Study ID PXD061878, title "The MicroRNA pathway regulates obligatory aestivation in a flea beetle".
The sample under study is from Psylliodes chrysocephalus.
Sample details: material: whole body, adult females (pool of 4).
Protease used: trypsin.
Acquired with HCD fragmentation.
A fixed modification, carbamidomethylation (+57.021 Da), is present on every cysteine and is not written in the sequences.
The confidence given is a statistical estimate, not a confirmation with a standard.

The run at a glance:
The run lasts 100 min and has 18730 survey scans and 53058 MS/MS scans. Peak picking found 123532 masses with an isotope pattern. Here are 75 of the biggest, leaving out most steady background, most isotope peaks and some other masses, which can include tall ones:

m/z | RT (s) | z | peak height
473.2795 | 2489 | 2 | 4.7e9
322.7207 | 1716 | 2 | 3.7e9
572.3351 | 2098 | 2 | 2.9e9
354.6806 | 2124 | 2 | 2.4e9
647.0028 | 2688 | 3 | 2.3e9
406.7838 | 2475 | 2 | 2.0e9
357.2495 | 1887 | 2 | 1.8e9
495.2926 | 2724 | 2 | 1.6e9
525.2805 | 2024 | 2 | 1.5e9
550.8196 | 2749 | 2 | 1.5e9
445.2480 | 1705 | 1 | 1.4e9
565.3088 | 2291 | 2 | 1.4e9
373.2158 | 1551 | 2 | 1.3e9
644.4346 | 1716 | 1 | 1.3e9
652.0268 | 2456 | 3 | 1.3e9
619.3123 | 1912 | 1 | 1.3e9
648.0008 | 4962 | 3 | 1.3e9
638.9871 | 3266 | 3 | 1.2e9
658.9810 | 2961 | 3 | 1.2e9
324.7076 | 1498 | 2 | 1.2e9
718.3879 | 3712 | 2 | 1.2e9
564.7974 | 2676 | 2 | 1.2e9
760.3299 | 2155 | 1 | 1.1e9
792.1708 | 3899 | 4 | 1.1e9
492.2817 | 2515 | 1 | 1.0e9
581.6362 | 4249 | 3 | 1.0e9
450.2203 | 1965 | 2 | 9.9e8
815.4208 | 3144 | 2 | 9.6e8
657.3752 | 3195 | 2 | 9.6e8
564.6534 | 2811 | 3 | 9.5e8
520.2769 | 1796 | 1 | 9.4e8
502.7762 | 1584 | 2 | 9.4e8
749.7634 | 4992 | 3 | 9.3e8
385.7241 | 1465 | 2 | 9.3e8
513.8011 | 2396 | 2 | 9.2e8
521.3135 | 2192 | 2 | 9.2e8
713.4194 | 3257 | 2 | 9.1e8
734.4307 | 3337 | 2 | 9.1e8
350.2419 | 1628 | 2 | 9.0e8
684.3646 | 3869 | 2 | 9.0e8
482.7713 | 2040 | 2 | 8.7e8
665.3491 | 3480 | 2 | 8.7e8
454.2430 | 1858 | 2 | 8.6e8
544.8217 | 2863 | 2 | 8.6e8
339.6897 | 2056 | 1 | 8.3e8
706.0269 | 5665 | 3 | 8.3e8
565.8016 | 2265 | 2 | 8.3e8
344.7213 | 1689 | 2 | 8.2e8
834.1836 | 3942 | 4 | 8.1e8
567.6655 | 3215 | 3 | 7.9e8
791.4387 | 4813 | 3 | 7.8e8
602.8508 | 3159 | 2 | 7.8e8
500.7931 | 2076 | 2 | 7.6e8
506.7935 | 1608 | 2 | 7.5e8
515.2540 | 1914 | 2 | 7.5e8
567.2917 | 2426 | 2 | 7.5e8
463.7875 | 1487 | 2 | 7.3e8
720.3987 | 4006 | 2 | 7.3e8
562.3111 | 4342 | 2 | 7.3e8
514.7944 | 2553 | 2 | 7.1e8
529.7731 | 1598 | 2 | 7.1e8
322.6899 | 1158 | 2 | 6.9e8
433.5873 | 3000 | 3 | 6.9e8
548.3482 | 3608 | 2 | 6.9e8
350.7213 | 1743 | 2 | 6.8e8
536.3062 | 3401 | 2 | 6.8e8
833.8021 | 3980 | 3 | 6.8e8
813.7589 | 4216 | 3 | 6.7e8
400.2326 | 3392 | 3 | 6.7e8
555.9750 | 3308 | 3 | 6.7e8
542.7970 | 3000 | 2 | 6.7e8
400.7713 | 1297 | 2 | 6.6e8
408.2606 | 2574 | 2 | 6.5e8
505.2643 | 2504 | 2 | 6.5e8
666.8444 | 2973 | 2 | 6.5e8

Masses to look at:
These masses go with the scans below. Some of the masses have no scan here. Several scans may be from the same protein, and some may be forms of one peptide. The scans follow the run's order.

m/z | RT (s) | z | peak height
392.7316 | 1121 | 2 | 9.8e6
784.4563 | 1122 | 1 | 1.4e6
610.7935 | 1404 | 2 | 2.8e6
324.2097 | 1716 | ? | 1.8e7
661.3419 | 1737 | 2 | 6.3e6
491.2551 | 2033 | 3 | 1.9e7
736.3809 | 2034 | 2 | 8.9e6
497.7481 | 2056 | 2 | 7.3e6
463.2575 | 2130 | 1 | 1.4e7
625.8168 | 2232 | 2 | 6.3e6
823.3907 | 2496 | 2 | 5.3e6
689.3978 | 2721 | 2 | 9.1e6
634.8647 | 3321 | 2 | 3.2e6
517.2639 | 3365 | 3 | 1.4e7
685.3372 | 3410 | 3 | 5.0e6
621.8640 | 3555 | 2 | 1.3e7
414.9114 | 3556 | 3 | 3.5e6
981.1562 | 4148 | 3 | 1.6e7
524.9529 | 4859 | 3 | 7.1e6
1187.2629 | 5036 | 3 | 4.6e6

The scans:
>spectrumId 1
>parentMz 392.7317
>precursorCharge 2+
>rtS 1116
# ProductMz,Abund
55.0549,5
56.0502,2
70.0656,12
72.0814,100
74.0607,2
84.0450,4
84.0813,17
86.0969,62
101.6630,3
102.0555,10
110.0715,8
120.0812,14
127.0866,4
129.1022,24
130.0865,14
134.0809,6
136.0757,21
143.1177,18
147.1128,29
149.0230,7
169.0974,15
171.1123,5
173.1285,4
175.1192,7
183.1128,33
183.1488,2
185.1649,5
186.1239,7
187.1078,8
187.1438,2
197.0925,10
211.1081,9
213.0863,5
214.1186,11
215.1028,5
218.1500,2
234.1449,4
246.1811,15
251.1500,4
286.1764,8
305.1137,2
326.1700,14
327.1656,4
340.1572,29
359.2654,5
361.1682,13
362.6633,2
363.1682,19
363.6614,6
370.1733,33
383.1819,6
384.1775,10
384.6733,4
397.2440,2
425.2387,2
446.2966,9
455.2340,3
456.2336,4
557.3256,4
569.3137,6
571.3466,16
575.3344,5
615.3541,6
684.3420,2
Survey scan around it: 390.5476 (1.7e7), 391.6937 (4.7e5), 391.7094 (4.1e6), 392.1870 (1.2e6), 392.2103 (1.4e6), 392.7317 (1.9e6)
Interpreted peaks:
| m/z | ion |
|---|---|
| 147.1128 | y1 |
| 246.1811 | y2 |
| 359.2654 | y3 |
| 571.3466 | y5 |
| 286.1764 | y5^2 |
| 214.1186 | b2 |
| 129.1022 | y1-18 |
| 130.0865 | y1-17 |
| 197.0925 | b2-17 |
| 186.1239 | a2 |
| 326.1700 | PDL internal |
| 425.2387 | PDLV internal |
| 70.0656 | P immonium |
| 72.0814 | V immonium |
| 84.0813 | K-17 immonium |
| 86.0969 | L/I immonium |
Putative peptide: VNPDLVK, probability 85%

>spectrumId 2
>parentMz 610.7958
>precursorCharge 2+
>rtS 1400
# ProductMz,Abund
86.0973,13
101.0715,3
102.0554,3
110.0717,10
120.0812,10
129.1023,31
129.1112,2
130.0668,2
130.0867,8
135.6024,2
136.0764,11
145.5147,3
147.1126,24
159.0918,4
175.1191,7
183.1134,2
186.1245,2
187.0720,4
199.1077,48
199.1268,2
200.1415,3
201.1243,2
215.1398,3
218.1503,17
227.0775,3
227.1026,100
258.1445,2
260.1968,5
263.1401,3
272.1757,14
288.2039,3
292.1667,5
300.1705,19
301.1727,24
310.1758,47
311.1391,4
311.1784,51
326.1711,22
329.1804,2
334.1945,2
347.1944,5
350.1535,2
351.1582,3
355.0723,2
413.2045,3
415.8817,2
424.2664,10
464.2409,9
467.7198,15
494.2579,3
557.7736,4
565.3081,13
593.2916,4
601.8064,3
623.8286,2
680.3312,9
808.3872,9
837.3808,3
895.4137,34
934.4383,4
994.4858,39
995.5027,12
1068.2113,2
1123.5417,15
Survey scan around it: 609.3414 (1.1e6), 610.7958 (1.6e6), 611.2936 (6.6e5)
Interpreted peaks:
| m/z | ion |
|---|---|
| 147.1126 | y1 |
| 218.1503 | y2 |
| 347.1944 | y3 |
| 494.2579 | y4 |
| 565.3081 | y5 |
| 680.3312 | y6 |
| 808.3872 | y7 |
| 895.4137 | y8 |
| 994.4858 | y9 |
| 1123.5417 | y10 |
| 227.1026 | b2 |
| 326.1711 | b3 |
| 413.2045 | b4 |
| 129.1023 | y1-18 |
| 130.0867 | y1-17 |
| 200.1415 | y2-18 |
| 201.1243 | y2-17 |
| 329.1804 | y3-18 |
| 199.1077 | a2 |
| 187.0720 | DA internal |
| 101.0715 | Q immonium |
| 102.0554 | E immonium |
| 120.0812 | F immonium |
Putative peptide: PEVSQDAFEAK, probability 99%

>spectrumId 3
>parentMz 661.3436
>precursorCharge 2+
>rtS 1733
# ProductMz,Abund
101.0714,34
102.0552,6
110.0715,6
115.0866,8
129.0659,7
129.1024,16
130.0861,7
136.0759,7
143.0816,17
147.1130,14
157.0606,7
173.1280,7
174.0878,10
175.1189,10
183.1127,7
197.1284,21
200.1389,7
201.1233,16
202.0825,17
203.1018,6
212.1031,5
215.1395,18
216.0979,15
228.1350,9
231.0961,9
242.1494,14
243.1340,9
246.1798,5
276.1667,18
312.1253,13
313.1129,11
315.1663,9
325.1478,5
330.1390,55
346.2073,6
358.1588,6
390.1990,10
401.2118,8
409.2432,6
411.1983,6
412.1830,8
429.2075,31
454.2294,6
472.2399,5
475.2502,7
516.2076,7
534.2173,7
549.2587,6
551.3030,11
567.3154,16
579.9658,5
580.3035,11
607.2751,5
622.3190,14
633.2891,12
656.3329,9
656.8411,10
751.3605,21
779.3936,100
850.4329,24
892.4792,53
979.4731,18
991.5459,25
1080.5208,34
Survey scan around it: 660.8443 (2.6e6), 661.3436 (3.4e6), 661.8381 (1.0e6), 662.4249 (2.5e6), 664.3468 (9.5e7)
Interpreted peaks:
| m/z | ion |
|---|---|
| 147.1130 | y1 |
| 246.1798 | y2 |
| 409.2432 | y3 |
| 567.3154 | y5 |
| 779.3936 | y7 |
| 390.1990 | y7^2 |
| 892.4792 | y8 |
| 991.5459 | y9 |
| 202.0825 | b2 |
| 330.1390 | b3 |
| 429.2075 | b4 |
| 129.1024 | y1-18 |
| 130.0861 | y1-17 |
| 551.3030 | y10-18^2 |
| 312.1253 | b3-18 |
| 313.1129 | b3-17 |
| 411.1983 | b4-18 |
| 412.1830 | b4-17 |
| 622.3190 | b6-17 |
| 174.0878 | a2 |
| 401.2118 | a4 |
| 200.1389 | QV-28 internal |
| 216.0979 | SQ internal |
| 228.1350 | QV internal |
| 315.1663 | SQV internal |
| 534.2173 | PDGTY internal |
| 633.2891 | PDGTYV internal |
| 101.0714 | Q immonium |
| 136.0759 | Y immonium |
Putative peptide: NSQVLPDGTYVK via the M+1 peak, probability 99%

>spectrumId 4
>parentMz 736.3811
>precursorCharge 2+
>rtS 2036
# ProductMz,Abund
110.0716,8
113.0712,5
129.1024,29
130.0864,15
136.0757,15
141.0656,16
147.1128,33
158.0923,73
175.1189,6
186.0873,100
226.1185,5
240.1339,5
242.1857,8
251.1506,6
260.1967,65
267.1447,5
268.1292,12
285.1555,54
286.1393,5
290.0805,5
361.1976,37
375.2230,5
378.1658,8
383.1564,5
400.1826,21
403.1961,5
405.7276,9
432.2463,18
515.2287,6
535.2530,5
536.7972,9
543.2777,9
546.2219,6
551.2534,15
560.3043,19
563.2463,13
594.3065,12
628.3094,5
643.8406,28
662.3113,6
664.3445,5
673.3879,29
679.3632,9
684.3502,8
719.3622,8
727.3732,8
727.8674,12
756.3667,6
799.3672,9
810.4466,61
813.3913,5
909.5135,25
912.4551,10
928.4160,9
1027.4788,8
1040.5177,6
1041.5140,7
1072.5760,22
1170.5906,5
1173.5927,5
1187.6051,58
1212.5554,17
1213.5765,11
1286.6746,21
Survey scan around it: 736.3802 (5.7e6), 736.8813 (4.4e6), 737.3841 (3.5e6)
Interpreted peaks:
| m/z | ion |
|---|---|
| 147.1128 | y1 |
| 260.1967 | y2 |
| 375.2230 | y3 |
| 432.2463 | y4 |
| 560.3043 | y5 |
| 673.3879 | y6 |
| 810.4466 | y7 |
| 405.7276 | y7^2 |
| 909.5135 | y8 |
| 1072.5760 | y9 |
| 536.7972 | y9^2 |
| 1187.6051 | y10 |
| 594.3065 | y10^2 |
| 1286.6746 | y11 |
| 643.8406 | y11^2 |
| 679.3632 | y12^2 |
| 186.0873 | b2 |
| 285.1555 | b3 |
| 400.1826 | b4 |
| 563.2463 | b5 |
| 662.3113 | b6 |
| 799.3672 | b7 |
| 912.4551 | b8 |
| 1040.5177 | b9 |
| 1212.5554 | b11 |
| 129.1024 | y1-18 |
| 130.0864 | y1-17 |
| 242.1857 | y2-18 |
| 543.2777 | y5-17 |
| 267.1447 | b3-18 |
| 268.1292 | b3-17 |
| 383.1564 | b4-17 |
| 546.2219 | b5-17 |
| 158.0923 | a2 |
| 535.2530 | a5 |
| 727.3732 | p-18^2 |
| 727.8674 | p-17^2 |
| 251.1506 | HL internal |
| 286.1393 | AVD internal |
| 378.1658 | VDY internal |
| 515.2287 | DYVH internal |
| 110.0716 | H immonium |
| 136.0757 | Y immonium |
| 1041.5140 | b9+i |
Putative peptide: NAVDYVHLQGDLK, probability 99%

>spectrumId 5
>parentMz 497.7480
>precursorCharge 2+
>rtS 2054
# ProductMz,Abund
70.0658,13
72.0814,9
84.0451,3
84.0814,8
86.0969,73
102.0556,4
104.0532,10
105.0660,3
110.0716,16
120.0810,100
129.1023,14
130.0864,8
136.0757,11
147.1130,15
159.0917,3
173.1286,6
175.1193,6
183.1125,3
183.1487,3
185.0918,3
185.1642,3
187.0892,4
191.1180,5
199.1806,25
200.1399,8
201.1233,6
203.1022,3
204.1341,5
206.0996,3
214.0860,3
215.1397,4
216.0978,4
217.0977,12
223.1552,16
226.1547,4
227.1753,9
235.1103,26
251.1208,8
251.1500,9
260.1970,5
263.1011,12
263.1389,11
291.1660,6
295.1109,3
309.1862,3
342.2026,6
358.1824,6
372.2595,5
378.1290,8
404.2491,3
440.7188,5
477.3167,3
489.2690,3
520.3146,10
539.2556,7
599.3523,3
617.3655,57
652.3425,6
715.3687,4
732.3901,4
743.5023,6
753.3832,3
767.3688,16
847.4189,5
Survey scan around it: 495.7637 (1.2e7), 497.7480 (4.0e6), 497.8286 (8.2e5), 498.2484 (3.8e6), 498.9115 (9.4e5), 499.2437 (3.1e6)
Interpreted peaks:
| m/z | ion |
|---|---|
| 147.1130 | y1 |
| 260.1970 | y2 |
| 520.3146 | y4 |
| 617.3655 | y5 |
| 309.1862 | y5^2 |
| 732.3901 | y6 |
| 847.4189 | y7 |
| 263.1011 | b2 |
| 378.1290 | b3 |
| 129.1023 | y1-18 |
| 130.0864 | y1-17 |
| 715.3687 | y6-17 |
| 358.1824 | y6-17^2 |
| 235.1103 | a2 |
| 70.0658 | P immonium |
| 84.0814 | K-17 immonium |
| 86.0969 | L/I immonium |
| 120.0810 | F immonium |
| 136.0757 | Y immonium |
Putative peptide: FDDPPYLK, probability 99%

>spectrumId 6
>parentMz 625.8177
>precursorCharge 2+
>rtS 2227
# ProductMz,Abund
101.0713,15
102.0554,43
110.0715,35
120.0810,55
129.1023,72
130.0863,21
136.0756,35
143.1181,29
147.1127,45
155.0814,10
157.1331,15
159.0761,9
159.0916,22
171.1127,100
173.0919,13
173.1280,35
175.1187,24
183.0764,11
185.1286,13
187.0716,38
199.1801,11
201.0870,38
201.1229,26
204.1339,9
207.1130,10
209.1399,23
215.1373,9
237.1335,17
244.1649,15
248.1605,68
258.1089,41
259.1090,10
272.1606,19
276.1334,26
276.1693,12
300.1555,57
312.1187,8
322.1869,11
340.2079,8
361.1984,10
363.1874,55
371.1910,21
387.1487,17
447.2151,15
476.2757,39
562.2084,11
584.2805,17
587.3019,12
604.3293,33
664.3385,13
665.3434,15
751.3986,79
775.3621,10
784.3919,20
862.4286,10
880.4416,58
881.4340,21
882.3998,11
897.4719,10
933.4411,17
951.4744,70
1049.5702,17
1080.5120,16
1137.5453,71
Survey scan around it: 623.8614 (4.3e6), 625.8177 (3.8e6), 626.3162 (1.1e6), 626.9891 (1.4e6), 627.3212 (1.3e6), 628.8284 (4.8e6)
Interpreted peaks:
| m/z | ion |
|---|---|
| 147.1127 | y1 |
| 604.3293 | y5 |
| 751.3986 | y6 |
| 880.4416 | y7 |
| 258.1089 | b2 |
| 371.1910 | b3 |
| 129.1023 | y1-18 |
| 130.0863 | y1-17 |
| 587.3019 | y5-17 |
| 862.4286 | y7-18 |
| 102.0554 | a1 |
| 101.0713 | Q immonium |
| 120.0810 | F immonium |
Putative peptide: EQLEFEEAKK, probability 85%

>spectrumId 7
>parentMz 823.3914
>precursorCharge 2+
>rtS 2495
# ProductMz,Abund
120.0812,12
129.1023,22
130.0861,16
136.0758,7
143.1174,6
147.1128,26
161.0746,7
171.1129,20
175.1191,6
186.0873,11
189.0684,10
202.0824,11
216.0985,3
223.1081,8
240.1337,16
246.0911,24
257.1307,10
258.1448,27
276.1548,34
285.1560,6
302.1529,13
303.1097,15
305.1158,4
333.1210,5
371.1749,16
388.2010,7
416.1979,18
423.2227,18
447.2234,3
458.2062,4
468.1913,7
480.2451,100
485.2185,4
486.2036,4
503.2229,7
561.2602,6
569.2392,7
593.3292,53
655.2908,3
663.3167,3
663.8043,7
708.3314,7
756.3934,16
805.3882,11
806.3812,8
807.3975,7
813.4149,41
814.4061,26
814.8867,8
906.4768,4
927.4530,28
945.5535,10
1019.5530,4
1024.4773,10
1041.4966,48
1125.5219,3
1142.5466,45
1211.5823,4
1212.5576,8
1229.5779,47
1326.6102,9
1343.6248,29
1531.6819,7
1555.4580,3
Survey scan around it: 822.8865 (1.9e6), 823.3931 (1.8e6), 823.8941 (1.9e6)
Interpreted peaks:
| m/z | ion |
|---|---|
| 147.1128 | y1 |
| 276.1548 | y2 |
| 423.2227 | y3 |
| 480.2451 | y4 |
| 593.3292 | y5 |
| 756.3934 | y6 |
| 813.4149 | y7 |
| 927.4530 | y8 |
| 1041.4966 | y9 |
| 1142.5466 | y10 |
| 1229.5779 | y11 |
| 1343.6248 | y12 |
| 1531.6819 | y14 |
| 171.1129 | b2 |
| 302.1529 | b3 |
| 416.1979 | b4 |
| 503.2229 | b5 |
| 129.1023 | y1-18 |
| 130.0861 | y1-17 |
| 258.1448 | y2-18 |
| 1024.4773 | y9-17 |
| 1125.5219 | y10-17 |
| 1212.5576 | y11-17 |
| 663.3167 | y12-18^2 |
| 663.8043 | y12-17^2 |
| 485.2185 | b5-18 |
| 486.2036 | b5-17 |
| 143.1174 | a2 |
| 388.2010 | a4 |
| 161.0746 | GM-28 internal |
| 189.0684 | GM internal |
| 202.0824 | NS internal |
| 216.0985 | TN internal |
| 246.0911 | MN internal |
| 303.1097 | GMN internal |
| 333.1210 | MNS internal |
| 447.2234 | LGFE internal |
| 120.0812 | F immonium |
| 136.0758 | Y immonium |
Putative peptide: LGMNSTNNGYLGFEK via the M+1 peak, probability 99%

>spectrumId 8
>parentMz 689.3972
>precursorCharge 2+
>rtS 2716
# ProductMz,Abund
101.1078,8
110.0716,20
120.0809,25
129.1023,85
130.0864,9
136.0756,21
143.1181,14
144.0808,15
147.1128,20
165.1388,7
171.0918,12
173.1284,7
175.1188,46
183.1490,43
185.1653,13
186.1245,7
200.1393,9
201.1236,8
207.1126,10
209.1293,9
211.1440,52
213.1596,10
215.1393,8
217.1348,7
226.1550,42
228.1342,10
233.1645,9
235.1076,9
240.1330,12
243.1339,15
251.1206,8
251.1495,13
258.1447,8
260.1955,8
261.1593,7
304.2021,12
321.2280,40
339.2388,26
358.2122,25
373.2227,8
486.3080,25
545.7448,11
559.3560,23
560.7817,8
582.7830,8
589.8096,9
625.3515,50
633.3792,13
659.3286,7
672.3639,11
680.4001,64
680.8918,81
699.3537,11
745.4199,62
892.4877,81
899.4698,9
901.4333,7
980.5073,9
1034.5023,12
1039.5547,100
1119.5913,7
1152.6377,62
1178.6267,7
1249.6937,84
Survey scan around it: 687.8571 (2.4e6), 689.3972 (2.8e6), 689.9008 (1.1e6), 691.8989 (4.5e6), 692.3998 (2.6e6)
Interpreted peaks:
| m/z | ion |
|---|---|
| 175.1188 | y1 |
| 559.3560 | y5 |
| 745.4199 | y7 |
| 892.4877 | y8 |
| 1039.5547 | y9 |
| 1152.6377 | y10 |
| 1249.6937 | y11 |
| 625.3515 | y11^2 |
| 226.1550 | b2 |
| 339.2388 | b3 |
| 486.3080 | b4 |
| 633.3792 | b5 |
| 209.1293 | b2-17 |
| 321.2280 | b3-18 |
| 101.1078 | a1 |
| 183.1490 | PL-28 internal |
| 211.1440 | PL internal |
| 215.1393 | TI internal |
| 233.1645 | LF-28 internal |
| 261.1593 | LF internal |
| 358.2122 | PLF internal |
| 120.0809 | F immonium |
Putative peptide: KPLFFGEGTILR, probability 99%

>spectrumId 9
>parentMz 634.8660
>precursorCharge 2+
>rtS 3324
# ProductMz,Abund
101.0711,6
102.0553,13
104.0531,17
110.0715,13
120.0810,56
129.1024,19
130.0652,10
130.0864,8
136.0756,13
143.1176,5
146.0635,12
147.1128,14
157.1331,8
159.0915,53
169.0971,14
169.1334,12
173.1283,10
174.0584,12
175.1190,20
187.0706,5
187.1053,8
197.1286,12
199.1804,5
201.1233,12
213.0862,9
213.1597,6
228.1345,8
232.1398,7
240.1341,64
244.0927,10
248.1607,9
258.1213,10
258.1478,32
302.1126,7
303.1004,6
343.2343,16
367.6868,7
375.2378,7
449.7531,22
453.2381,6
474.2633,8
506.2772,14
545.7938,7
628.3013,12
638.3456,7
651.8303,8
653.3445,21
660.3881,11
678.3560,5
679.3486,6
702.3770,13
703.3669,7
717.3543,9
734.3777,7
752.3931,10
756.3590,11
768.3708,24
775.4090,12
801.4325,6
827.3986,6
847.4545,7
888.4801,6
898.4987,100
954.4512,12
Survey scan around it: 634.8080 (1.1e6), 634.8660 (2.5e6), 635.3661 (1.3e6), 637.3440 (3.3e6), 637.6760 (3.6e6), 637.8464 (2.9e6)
Interpreted peaks:
| m/z | ion |
|---|---|
| 175.1190 | y1 |
| 232.1398 | y2 |
| 474.2633 | y4 |
| 702.3770 | y6 |
| 898.4987 | y8 |
| 449.7531 | y8^2 |
| 187.1053 | b2 |
| 258.1478 | b3 |
| 169.0971 | b2-18 |
| 240.1341 | b3-18 |
| 102.0553 | E immonium |
Putative peptide: VSALPVIDIEGR, probability 99%

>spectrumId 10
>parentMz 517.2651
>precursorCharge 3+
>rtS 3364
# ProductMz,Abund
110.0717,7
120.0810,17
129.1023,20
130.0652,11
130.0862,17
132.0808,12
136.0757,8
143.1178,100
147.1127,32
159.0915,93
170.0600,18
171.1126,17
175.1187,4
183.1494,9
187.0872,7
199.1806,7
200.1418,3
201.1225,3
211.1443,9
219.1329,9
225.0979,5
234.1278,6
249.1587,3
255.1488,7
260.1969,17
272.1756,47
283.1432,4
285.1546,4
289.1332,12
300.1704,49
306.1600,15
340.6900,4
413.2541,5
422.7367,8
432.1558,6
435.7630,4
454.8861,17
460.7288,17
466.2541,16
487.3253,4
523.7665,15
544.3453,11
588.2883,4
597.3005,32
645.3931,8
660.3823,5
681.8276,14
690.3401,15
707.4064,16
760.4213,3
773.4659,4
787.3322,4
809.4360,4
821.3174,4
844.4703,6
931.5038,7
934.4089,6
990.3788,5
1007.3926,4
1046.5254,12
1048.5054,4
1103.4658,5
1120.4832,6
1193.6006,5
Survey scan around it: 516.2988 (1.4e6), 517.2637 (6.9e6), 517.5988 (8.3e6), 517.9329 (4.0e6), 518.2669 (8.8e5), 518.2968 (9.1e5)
Interpreted peaks:
| m/z | ion |
|---|---|
| 147.1127 | y1 |
| 260.1969 | y2 |
| 487.3253 | y4 |
| 544.3453 | y5 |
| 707.4064 | y6 |
| 844.4703 | y7 |
| 422.7367 | y7^2 |
| 931.5038 | y8 |
| 466.2541 | y8^2 |
| 1046.5254 | y9 |
| 523.7665 | y9^2 |
| 1193.6006 | y10 |
| 597.3005 | y10^2 |
| 690.3401 | y11^2 |
| 171.1126 | b2 |
| 129.1023 | y1-18 |
| 130.0862 | y1-17 |
| 681.8276 | y11-17^2 |
| 143.1178 | a2 |
| 225.0979 | SH internal |
| 272.1756 | LW-28 internal |
| 285.1546 | GNL internal |
| 300.1704 | LW internal |
| 110.0717 | H immonium |
| 120.0810 | F immonium |
| 136.0757 | Y immonium |
| 159.0915 | W immonium |
Putative peptide: GLWFDSHYGNLLK, probability 99%

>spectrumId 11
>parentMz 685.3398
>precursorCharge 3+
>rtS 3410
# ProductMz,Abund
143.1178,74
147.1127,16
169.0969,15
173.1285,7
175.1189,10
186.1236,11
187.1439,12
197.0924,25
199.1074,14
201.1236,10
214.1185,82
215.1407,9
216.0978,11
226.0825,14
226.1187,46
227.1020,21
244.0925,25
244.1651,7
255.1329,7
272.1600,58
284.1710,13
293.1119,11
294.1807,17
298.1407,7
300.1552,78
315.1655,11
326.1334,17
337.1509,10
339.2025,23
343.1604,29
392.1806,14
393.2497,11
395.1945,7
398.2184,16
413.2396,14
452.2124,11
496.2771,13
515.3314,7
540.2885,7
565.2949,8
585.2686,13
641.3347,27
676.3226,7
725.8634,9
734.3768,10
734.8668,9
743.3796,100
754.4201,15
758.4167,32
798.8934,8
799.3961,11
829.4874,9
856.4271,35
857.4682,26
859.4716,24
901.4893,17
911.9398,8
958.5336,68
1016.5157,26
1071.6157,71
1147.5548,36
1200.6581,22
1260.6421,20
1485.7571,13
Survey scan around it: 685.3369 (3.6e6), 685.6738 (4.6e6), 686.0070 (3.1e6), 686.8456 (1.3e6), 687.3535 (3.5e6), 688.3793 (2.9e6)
Interpreted peaks:
| m/z | ion |
|---|---|
| 147.1127 | y1 |
| 284.1710 | y2 |
| 540.2885 | y4 |
| 641.3347 | y5 |
| 754.4201 | y6 |
| 901.4893 | y7 |
| 1016.5157 | y8 |
| 1147.5548 | y9 |
| 1260.6421 | y10 |
| 1485.7571 | y12 |
| 743.3796 | y12^2 |
| 856.4271 | y14^2 |
| 214.1185 | b2 |
| 343.1604 | b3 |
| 734.3768 | y12-18^2 |
| 734.8668 | y12-17^2 |
| 798.8934 | y13-18^2 |
| 911.9398 | y15-18^2 |
| 197.0924 | b2-17 |
| 326.1334 | b3-17 |
| 186.1236 | a2 |
| 315.1655 | a3 |
| 339.2025 | PQI internal |
| 452.2124 | PEPQ internal |
| 565.2949 | PEPQI internal |
| 585.2686 | PQIMD internal |
| 799.3961 | y13-18^2+i |
Putative peptide: VNEPEPQIMDFLTQQHK, probability 99%

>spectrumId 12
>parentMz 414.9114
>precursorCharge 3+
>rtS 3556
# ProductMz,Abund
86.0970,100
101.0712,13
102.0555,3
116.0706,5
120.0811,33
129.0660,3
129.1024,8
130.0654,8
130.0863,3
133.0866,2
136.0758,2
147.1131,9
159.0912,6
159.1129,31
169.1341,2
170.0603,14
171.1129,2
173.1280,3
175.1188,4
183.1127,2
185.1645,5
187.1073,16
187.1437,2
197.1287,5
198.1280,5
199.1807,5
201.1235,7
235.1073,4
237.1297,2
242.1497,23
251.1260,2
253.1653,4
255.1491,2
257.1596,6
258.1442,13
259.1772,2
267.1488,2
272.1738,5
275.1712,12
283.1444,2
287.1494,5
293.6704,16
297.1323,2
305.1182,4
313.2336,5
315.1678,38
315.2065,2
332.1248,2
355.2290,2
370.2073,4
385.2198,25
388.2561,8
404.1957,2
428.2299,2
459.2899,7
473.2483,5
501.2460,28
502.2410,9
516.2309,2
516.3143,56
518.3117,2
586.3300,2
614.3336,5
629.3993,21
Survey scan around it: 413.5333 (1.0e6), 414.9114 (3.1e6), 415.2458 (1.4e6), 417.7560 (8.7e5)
Interpreted peaks:
| m/z | ion |
|---|---|
| 147.1131 | y1 |
| 275.1712 | y2 |
| 388.2561 | y3 |
| 459.2899 | y4 |
| 516.3143 | y5 |
| 629.3993 | y6 |
| 315.2065 | y6^2 |
| 187.1073 | b2 |
| 315.1678 | b3 |
| 501.2460 | b4 |
| 614.3336 | b5 |
| 129.1024 | y1-18 |
| 130.0863 | y1-17 |
| 257.1596 | y2-18 |
| 258.1442 | y2-17 |
| 159.1129 | a2 |
| 473.2483 | a4 |
| 129.0660 | GA internal |
| 171.1129 | IG internal |
| 242.1497 | LQ internal |
| 370.2073 | GALQ internal |
| 428.2299 | QWI internal |
| 86.0970 | L/I immonium |
| 101.0712 | Q immonium |
| 159.0912 | W immonium |
Putative peptide: SVQWIIGALQK, probability 99%

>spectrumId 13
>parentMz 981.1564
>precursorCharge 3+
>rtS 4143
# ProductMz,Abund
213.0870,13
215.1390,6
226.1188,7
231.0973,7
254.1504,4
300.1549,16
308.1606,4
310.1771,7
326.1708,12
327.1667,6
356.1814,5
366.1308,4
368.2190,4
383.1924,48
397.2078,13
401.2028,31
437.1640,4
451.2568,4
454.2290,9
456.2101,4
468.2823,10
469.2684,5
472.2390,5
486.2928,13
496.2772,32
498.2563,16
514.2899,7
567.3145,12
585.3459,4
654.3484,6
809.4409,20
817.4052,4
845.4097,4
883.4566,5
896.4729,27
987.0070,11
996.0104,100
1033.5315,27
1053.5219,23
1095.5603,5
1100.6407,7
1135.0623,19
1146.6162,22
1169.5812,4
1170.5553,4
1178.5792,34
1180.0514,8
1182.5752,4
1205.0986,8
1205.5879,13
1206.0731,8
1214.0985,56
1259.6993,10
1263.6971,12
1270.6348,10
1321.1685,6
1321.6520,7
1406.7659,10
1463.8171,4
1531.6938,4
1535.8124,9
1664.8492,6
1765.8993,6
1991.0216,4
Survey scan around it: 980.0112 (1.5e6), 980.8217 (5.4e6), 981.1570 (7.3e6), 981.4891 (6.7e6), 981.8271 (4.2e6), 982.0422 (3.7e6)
Interpreted peaks:
| m/z | ion |
|---|---|
| 310.1771 | y2 |
| 397.2078 | y3 |
| 498.2563 | y4 |
| 809.4409 | y7 |
| 896.4729 | y8 |
| 1033.5315 | y9 |
| 1146.6162 | y10 |
| 1259.6993 | y11 |
| 1406.7659 | y12 |
| 1535.8124 | y13 |
| 1664.8492 | y14 |
| 1765.8993 | y15 |
| 883.4566 | y15^2 |
| 1991.0216 | y17 |
| 996.0104 | y17^2 |
| 1053.5219 | y18^2 |
| 1135.0623 | y19^2 |
| 1178.5792 | y20^2 |
| 1214.0985 | y21^2 |
| 1270.6348 | y22^2 |
| 1321.1685 | y23^2 |
| 300.1549 | b3 |
| 401.2028 | b4 |
| 514.2899 | b5 |
| 987.0070 | y17-18^2 |
| 1169.5812 | y20-18^2 |
| 1205.0986 | y21-18^2 |
| 1205.5879 | y21-17^2 |
| 383.1924 | b4-18 |
| 496.2772 | b5-18 |
| 567.3145 | b6-18 |
| 654.3484 | b7-18 |
| 817.4052 | b8-18 |
| 486.2928 | a5 |
| 213.0870 | DP internal |
| 215.1390 | TI internal |
| 226.1188 | PQ internal |
| 231.0973 | ET internal |
| 327.1667 | PQT internal |
| 366.1308 | SYD internal |
| 437.1640 | ASYD internal |
| 456.2101 | PQTE internal |
Putative peptide: GLETIASYDPQTEEFILHSPTITSYK via the M+1 peak, probability 99%

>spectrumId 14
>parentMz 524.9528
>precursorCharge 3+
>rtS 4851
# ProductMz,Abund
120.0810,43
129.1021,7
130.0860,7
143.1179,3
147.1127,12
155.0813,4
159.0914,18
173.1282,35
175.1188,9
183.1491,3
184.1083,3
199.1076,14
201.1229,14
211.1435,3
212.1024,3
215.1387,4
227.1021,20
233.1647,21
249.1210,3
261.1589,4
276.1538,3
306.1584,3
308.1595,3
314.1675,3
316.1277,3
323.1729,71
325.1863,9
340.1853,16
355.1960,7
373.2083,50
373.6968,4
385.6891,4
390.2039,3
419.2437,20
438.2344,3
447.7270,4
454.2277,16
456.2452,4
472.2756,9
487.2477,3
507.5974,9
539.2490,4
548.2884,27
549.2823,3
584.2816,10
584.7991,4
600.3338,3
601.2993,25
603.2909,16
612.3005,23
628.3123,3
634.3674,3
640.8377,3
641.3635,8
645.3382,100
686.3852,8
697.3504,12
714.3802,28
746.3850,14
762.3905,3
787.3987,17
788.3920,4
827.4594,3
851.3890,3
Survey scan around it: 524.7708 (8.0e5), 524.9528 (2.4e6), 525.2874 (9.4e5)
Interpreted peaks:
| m/z | ion |
|---|---|
| 175.1188 | y1 |
| 306.1584 | y2 |
| 419.2437 | y3 |
| 548.2884 | y4 |
| 645.3382 | y5 |
| 323.1729 | y5^2 |
| 746.3850 | y6 |
| 373.6968 | y6^2 |
| 212.1024 | b2 |
| 325.1863 | b3 |
| 454.2277 | b4 |
| 601.2993 | b5 |
| 714.3802 | b6 |
| 827.4594 | b7 |
| 628.3123 | y5-17 |
| 314.1675 | y5-18^2 |
| 308.1595 | b3-17 |
| 697.3504 | b6-17 |
| 184.1083 | a2 |
| 686.3852 | a6 |
| 183.1491 | PL-28 internal |
| 199.1076 | TP internal |
| 211.1435 | PL internal |
| 215.1387 | LT internal |
| 227.1021 | PE internal |
| 233.1647 | FL-28 internal |
| 261.1589 | FL internal |
| 340.1853 | PLE internal |
| 390.2039 | LEF internal |
| 600.3338 | PLEFL internal |
| 120.0810 | F immonium |
Putative peptide: NPLEFLLTPEIMR, probability 99%

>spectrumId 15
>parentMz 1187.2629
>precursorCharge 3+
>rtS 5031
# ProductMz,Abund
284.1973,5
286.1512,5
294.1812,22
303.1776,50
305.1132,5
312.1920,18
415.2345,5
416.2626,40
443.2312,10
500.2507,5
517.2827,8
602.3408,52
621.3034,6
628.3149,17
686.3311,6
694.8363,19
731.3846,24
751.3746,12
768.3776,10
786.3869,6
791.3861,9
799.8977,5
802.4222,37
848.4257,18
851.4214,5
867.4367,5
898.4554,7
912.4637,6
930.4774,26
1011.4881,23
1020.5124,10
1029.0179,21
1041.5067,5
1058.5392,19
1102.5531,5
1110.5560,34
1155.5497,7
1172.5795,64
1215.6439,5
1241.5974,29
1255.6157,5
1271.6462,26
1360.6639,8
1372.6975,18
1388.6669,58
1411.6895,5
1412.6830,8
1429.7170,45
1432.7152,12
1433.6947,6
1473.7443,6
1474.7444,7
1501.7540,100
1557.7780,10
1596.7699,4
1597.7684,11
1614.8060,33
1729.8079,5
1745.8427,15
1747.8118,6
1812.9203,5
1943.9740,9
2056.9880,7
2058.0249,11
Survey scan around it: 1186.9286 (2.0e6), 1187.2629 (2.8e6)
Interpreted peaks:
| m/z | ion |
|---|---|
| 303.1776 | y2 |
| 416.2626 | y3 |
| 602.3408 | y4 |
| 731.3846 | y5 |
| 802.4222 | y6 |
| 930.4774 | y7 |
| 1058.5392 | y8 |
| 1172.5795 | y9 |
| 1271.6462 | y10 |
| 1372.6975 | y11 |
| 1429.7170 | y12 |
| 1557.7780 | y13 |
| 1614.8060 | y14 |
| 1745.8427 | y15 |
| 1029.0179 | y18^2 |
| 848.4257 | b8 |
| 1011.4881 | b9 |
| 1110.5560 | b10 |
| 1241.5974 | b11 |
| 621.3034 | b11^2 |
| 1388.6669 | b12 |
| 694.8363 | b12^2 |
| 1501.7540 | b13 |
| 751.3746 | b13^2 |
| 799.8977 | b14^2 |
| 1812.9203 | b16 |
| 1943.9740 | b17 |
| 286.1512 | y2-17 |
| 912.4637 | y7-18 |
| 1041.5067 | y8-17 |
| 1155.5497 | y9-17 |
| 1412.6830 | y12-17 |
| 1597.7684 | y14-17 |
| 791.3861 | b14-17^2 |
| 898.4554 | b16-17^2 |
| 1360.6639 | a12 |
| 294.1812 | PLT-18 internal |
| 312.1920 | PLT internal |
| 443.2312 | PTLM internal |
| 500.2507 | AEWI internal |
| 628.3149 | PTLMGQ internal |
Putative peptide: DGNPLTLHYVMFIPTLMGQGTVNQQAEWIQR via the M+2 peak, probability 99%

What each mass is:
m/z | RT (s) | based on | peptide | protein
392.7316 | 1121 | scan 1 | VNPDLVK | Acyl-coenzyme A oxidase (A0A9P0G630)
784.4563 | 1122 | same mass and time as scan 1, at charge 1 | VNPDLVK | Acyl-coenzyme A oxidase (A0A9P0G630)
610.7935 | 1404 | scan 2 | PEVSQDAFEAK | Cytosolic purine 5'-nucleotidase (A0A9P0CLU3)
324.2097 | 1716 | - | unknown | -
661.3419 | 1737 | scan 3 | NSQVLPDGTYVK via the M+1 peak | Acyl-coenzyme A oxidase (A0A9P0G630)
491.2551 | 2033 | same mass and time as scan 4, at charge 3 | NAVDYVHLQGDLK | Cytosolic purine 5'-nucleotidase (A0A9P0CLU3)
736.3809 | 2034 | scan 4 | NAVDYVHLQGDLK | Cytosolic purine 5'-nucleotidase (A0A9P0CLU3)
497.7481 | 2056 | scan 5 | FDDPPYLK | Cytosolic purine 5'-nucleotidase (A0A9P0CLU3)
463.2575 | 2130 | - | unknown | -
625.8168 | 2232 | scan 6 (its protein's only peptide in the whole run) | EQLEFEEAKK | Targeting protein for Xklp2 (A0A9P0CGT9) (rests on one peptide)
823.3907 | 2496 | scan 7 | LGMNSTNNGYLGFEK via the M+1 peak | Acyl-coenzyme A oxidase (A0A9P0G630)
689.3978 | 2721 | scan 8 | KPLFFGEGTILR | Cytosolic purine 5'-nucleotidase (A0A9P0CLU3)
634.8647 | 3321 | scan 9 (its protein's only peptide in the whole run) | VSALPVIDIEGR | CBS domain-containing protein (A0A9P0CZD5) (rests on one peptide)
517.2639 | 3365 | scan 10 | GLWFDSHYGNLLK | Cytosolic purine 5'-nucleotidase (A0A9P0CLU3)
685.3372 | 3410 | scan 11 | VNEPEPQIMDFLTQQHK | Acyl-coenzyme A oxidase (A0A9P0G630)
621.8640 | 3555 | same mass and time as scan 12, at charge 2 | SVQWIIGALQK | Acyl-coenzyme A oxidase (A0A9P0G630)
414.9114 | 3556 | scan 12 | SVQWIIGALQK | Acyl-coenzyme A oxidase (A0A9P0G630)
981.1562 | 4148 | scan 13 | GLETIASYDPQTEEFILHSPTITSYK via the M+1 peak | Acyl-coenzyme A oxidase (A0A9P0G630)
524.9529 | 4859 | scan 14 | NPLEFLLTPEIMR | Cytosolic purine 5'-nucleotidase (A0A9P0CLU3)
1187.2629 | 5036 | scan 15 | DGNPLTLHYVMFIPTLMGQGTVNQQAEWIQR via the M+2 peak | Acyl-coenzyme A oxidase (A0A9P0G630)

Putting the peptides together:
- Scans 1, 3, 7, 11, 12, 13 and 15: 7 peptides of Acyl-coenzyme A oxidase (PSYICH_LOCUS4489, A0A9P0G630). These scans cover residues 10-16, 113-143, 166-191, 247-261, 273-284, 331-347 and 484-494 of its 670 residues.
- Scans 2, 4, 5, 8, 10 and 14: 6 peptides of Cytosolic purine 5'-nucleotidase (PSYICH_LOCUS2257, A0A9P0CLU3). These scans cover residues 2-25, 56-63, 137-149, 240-252 and 330-341 of its 618 residues.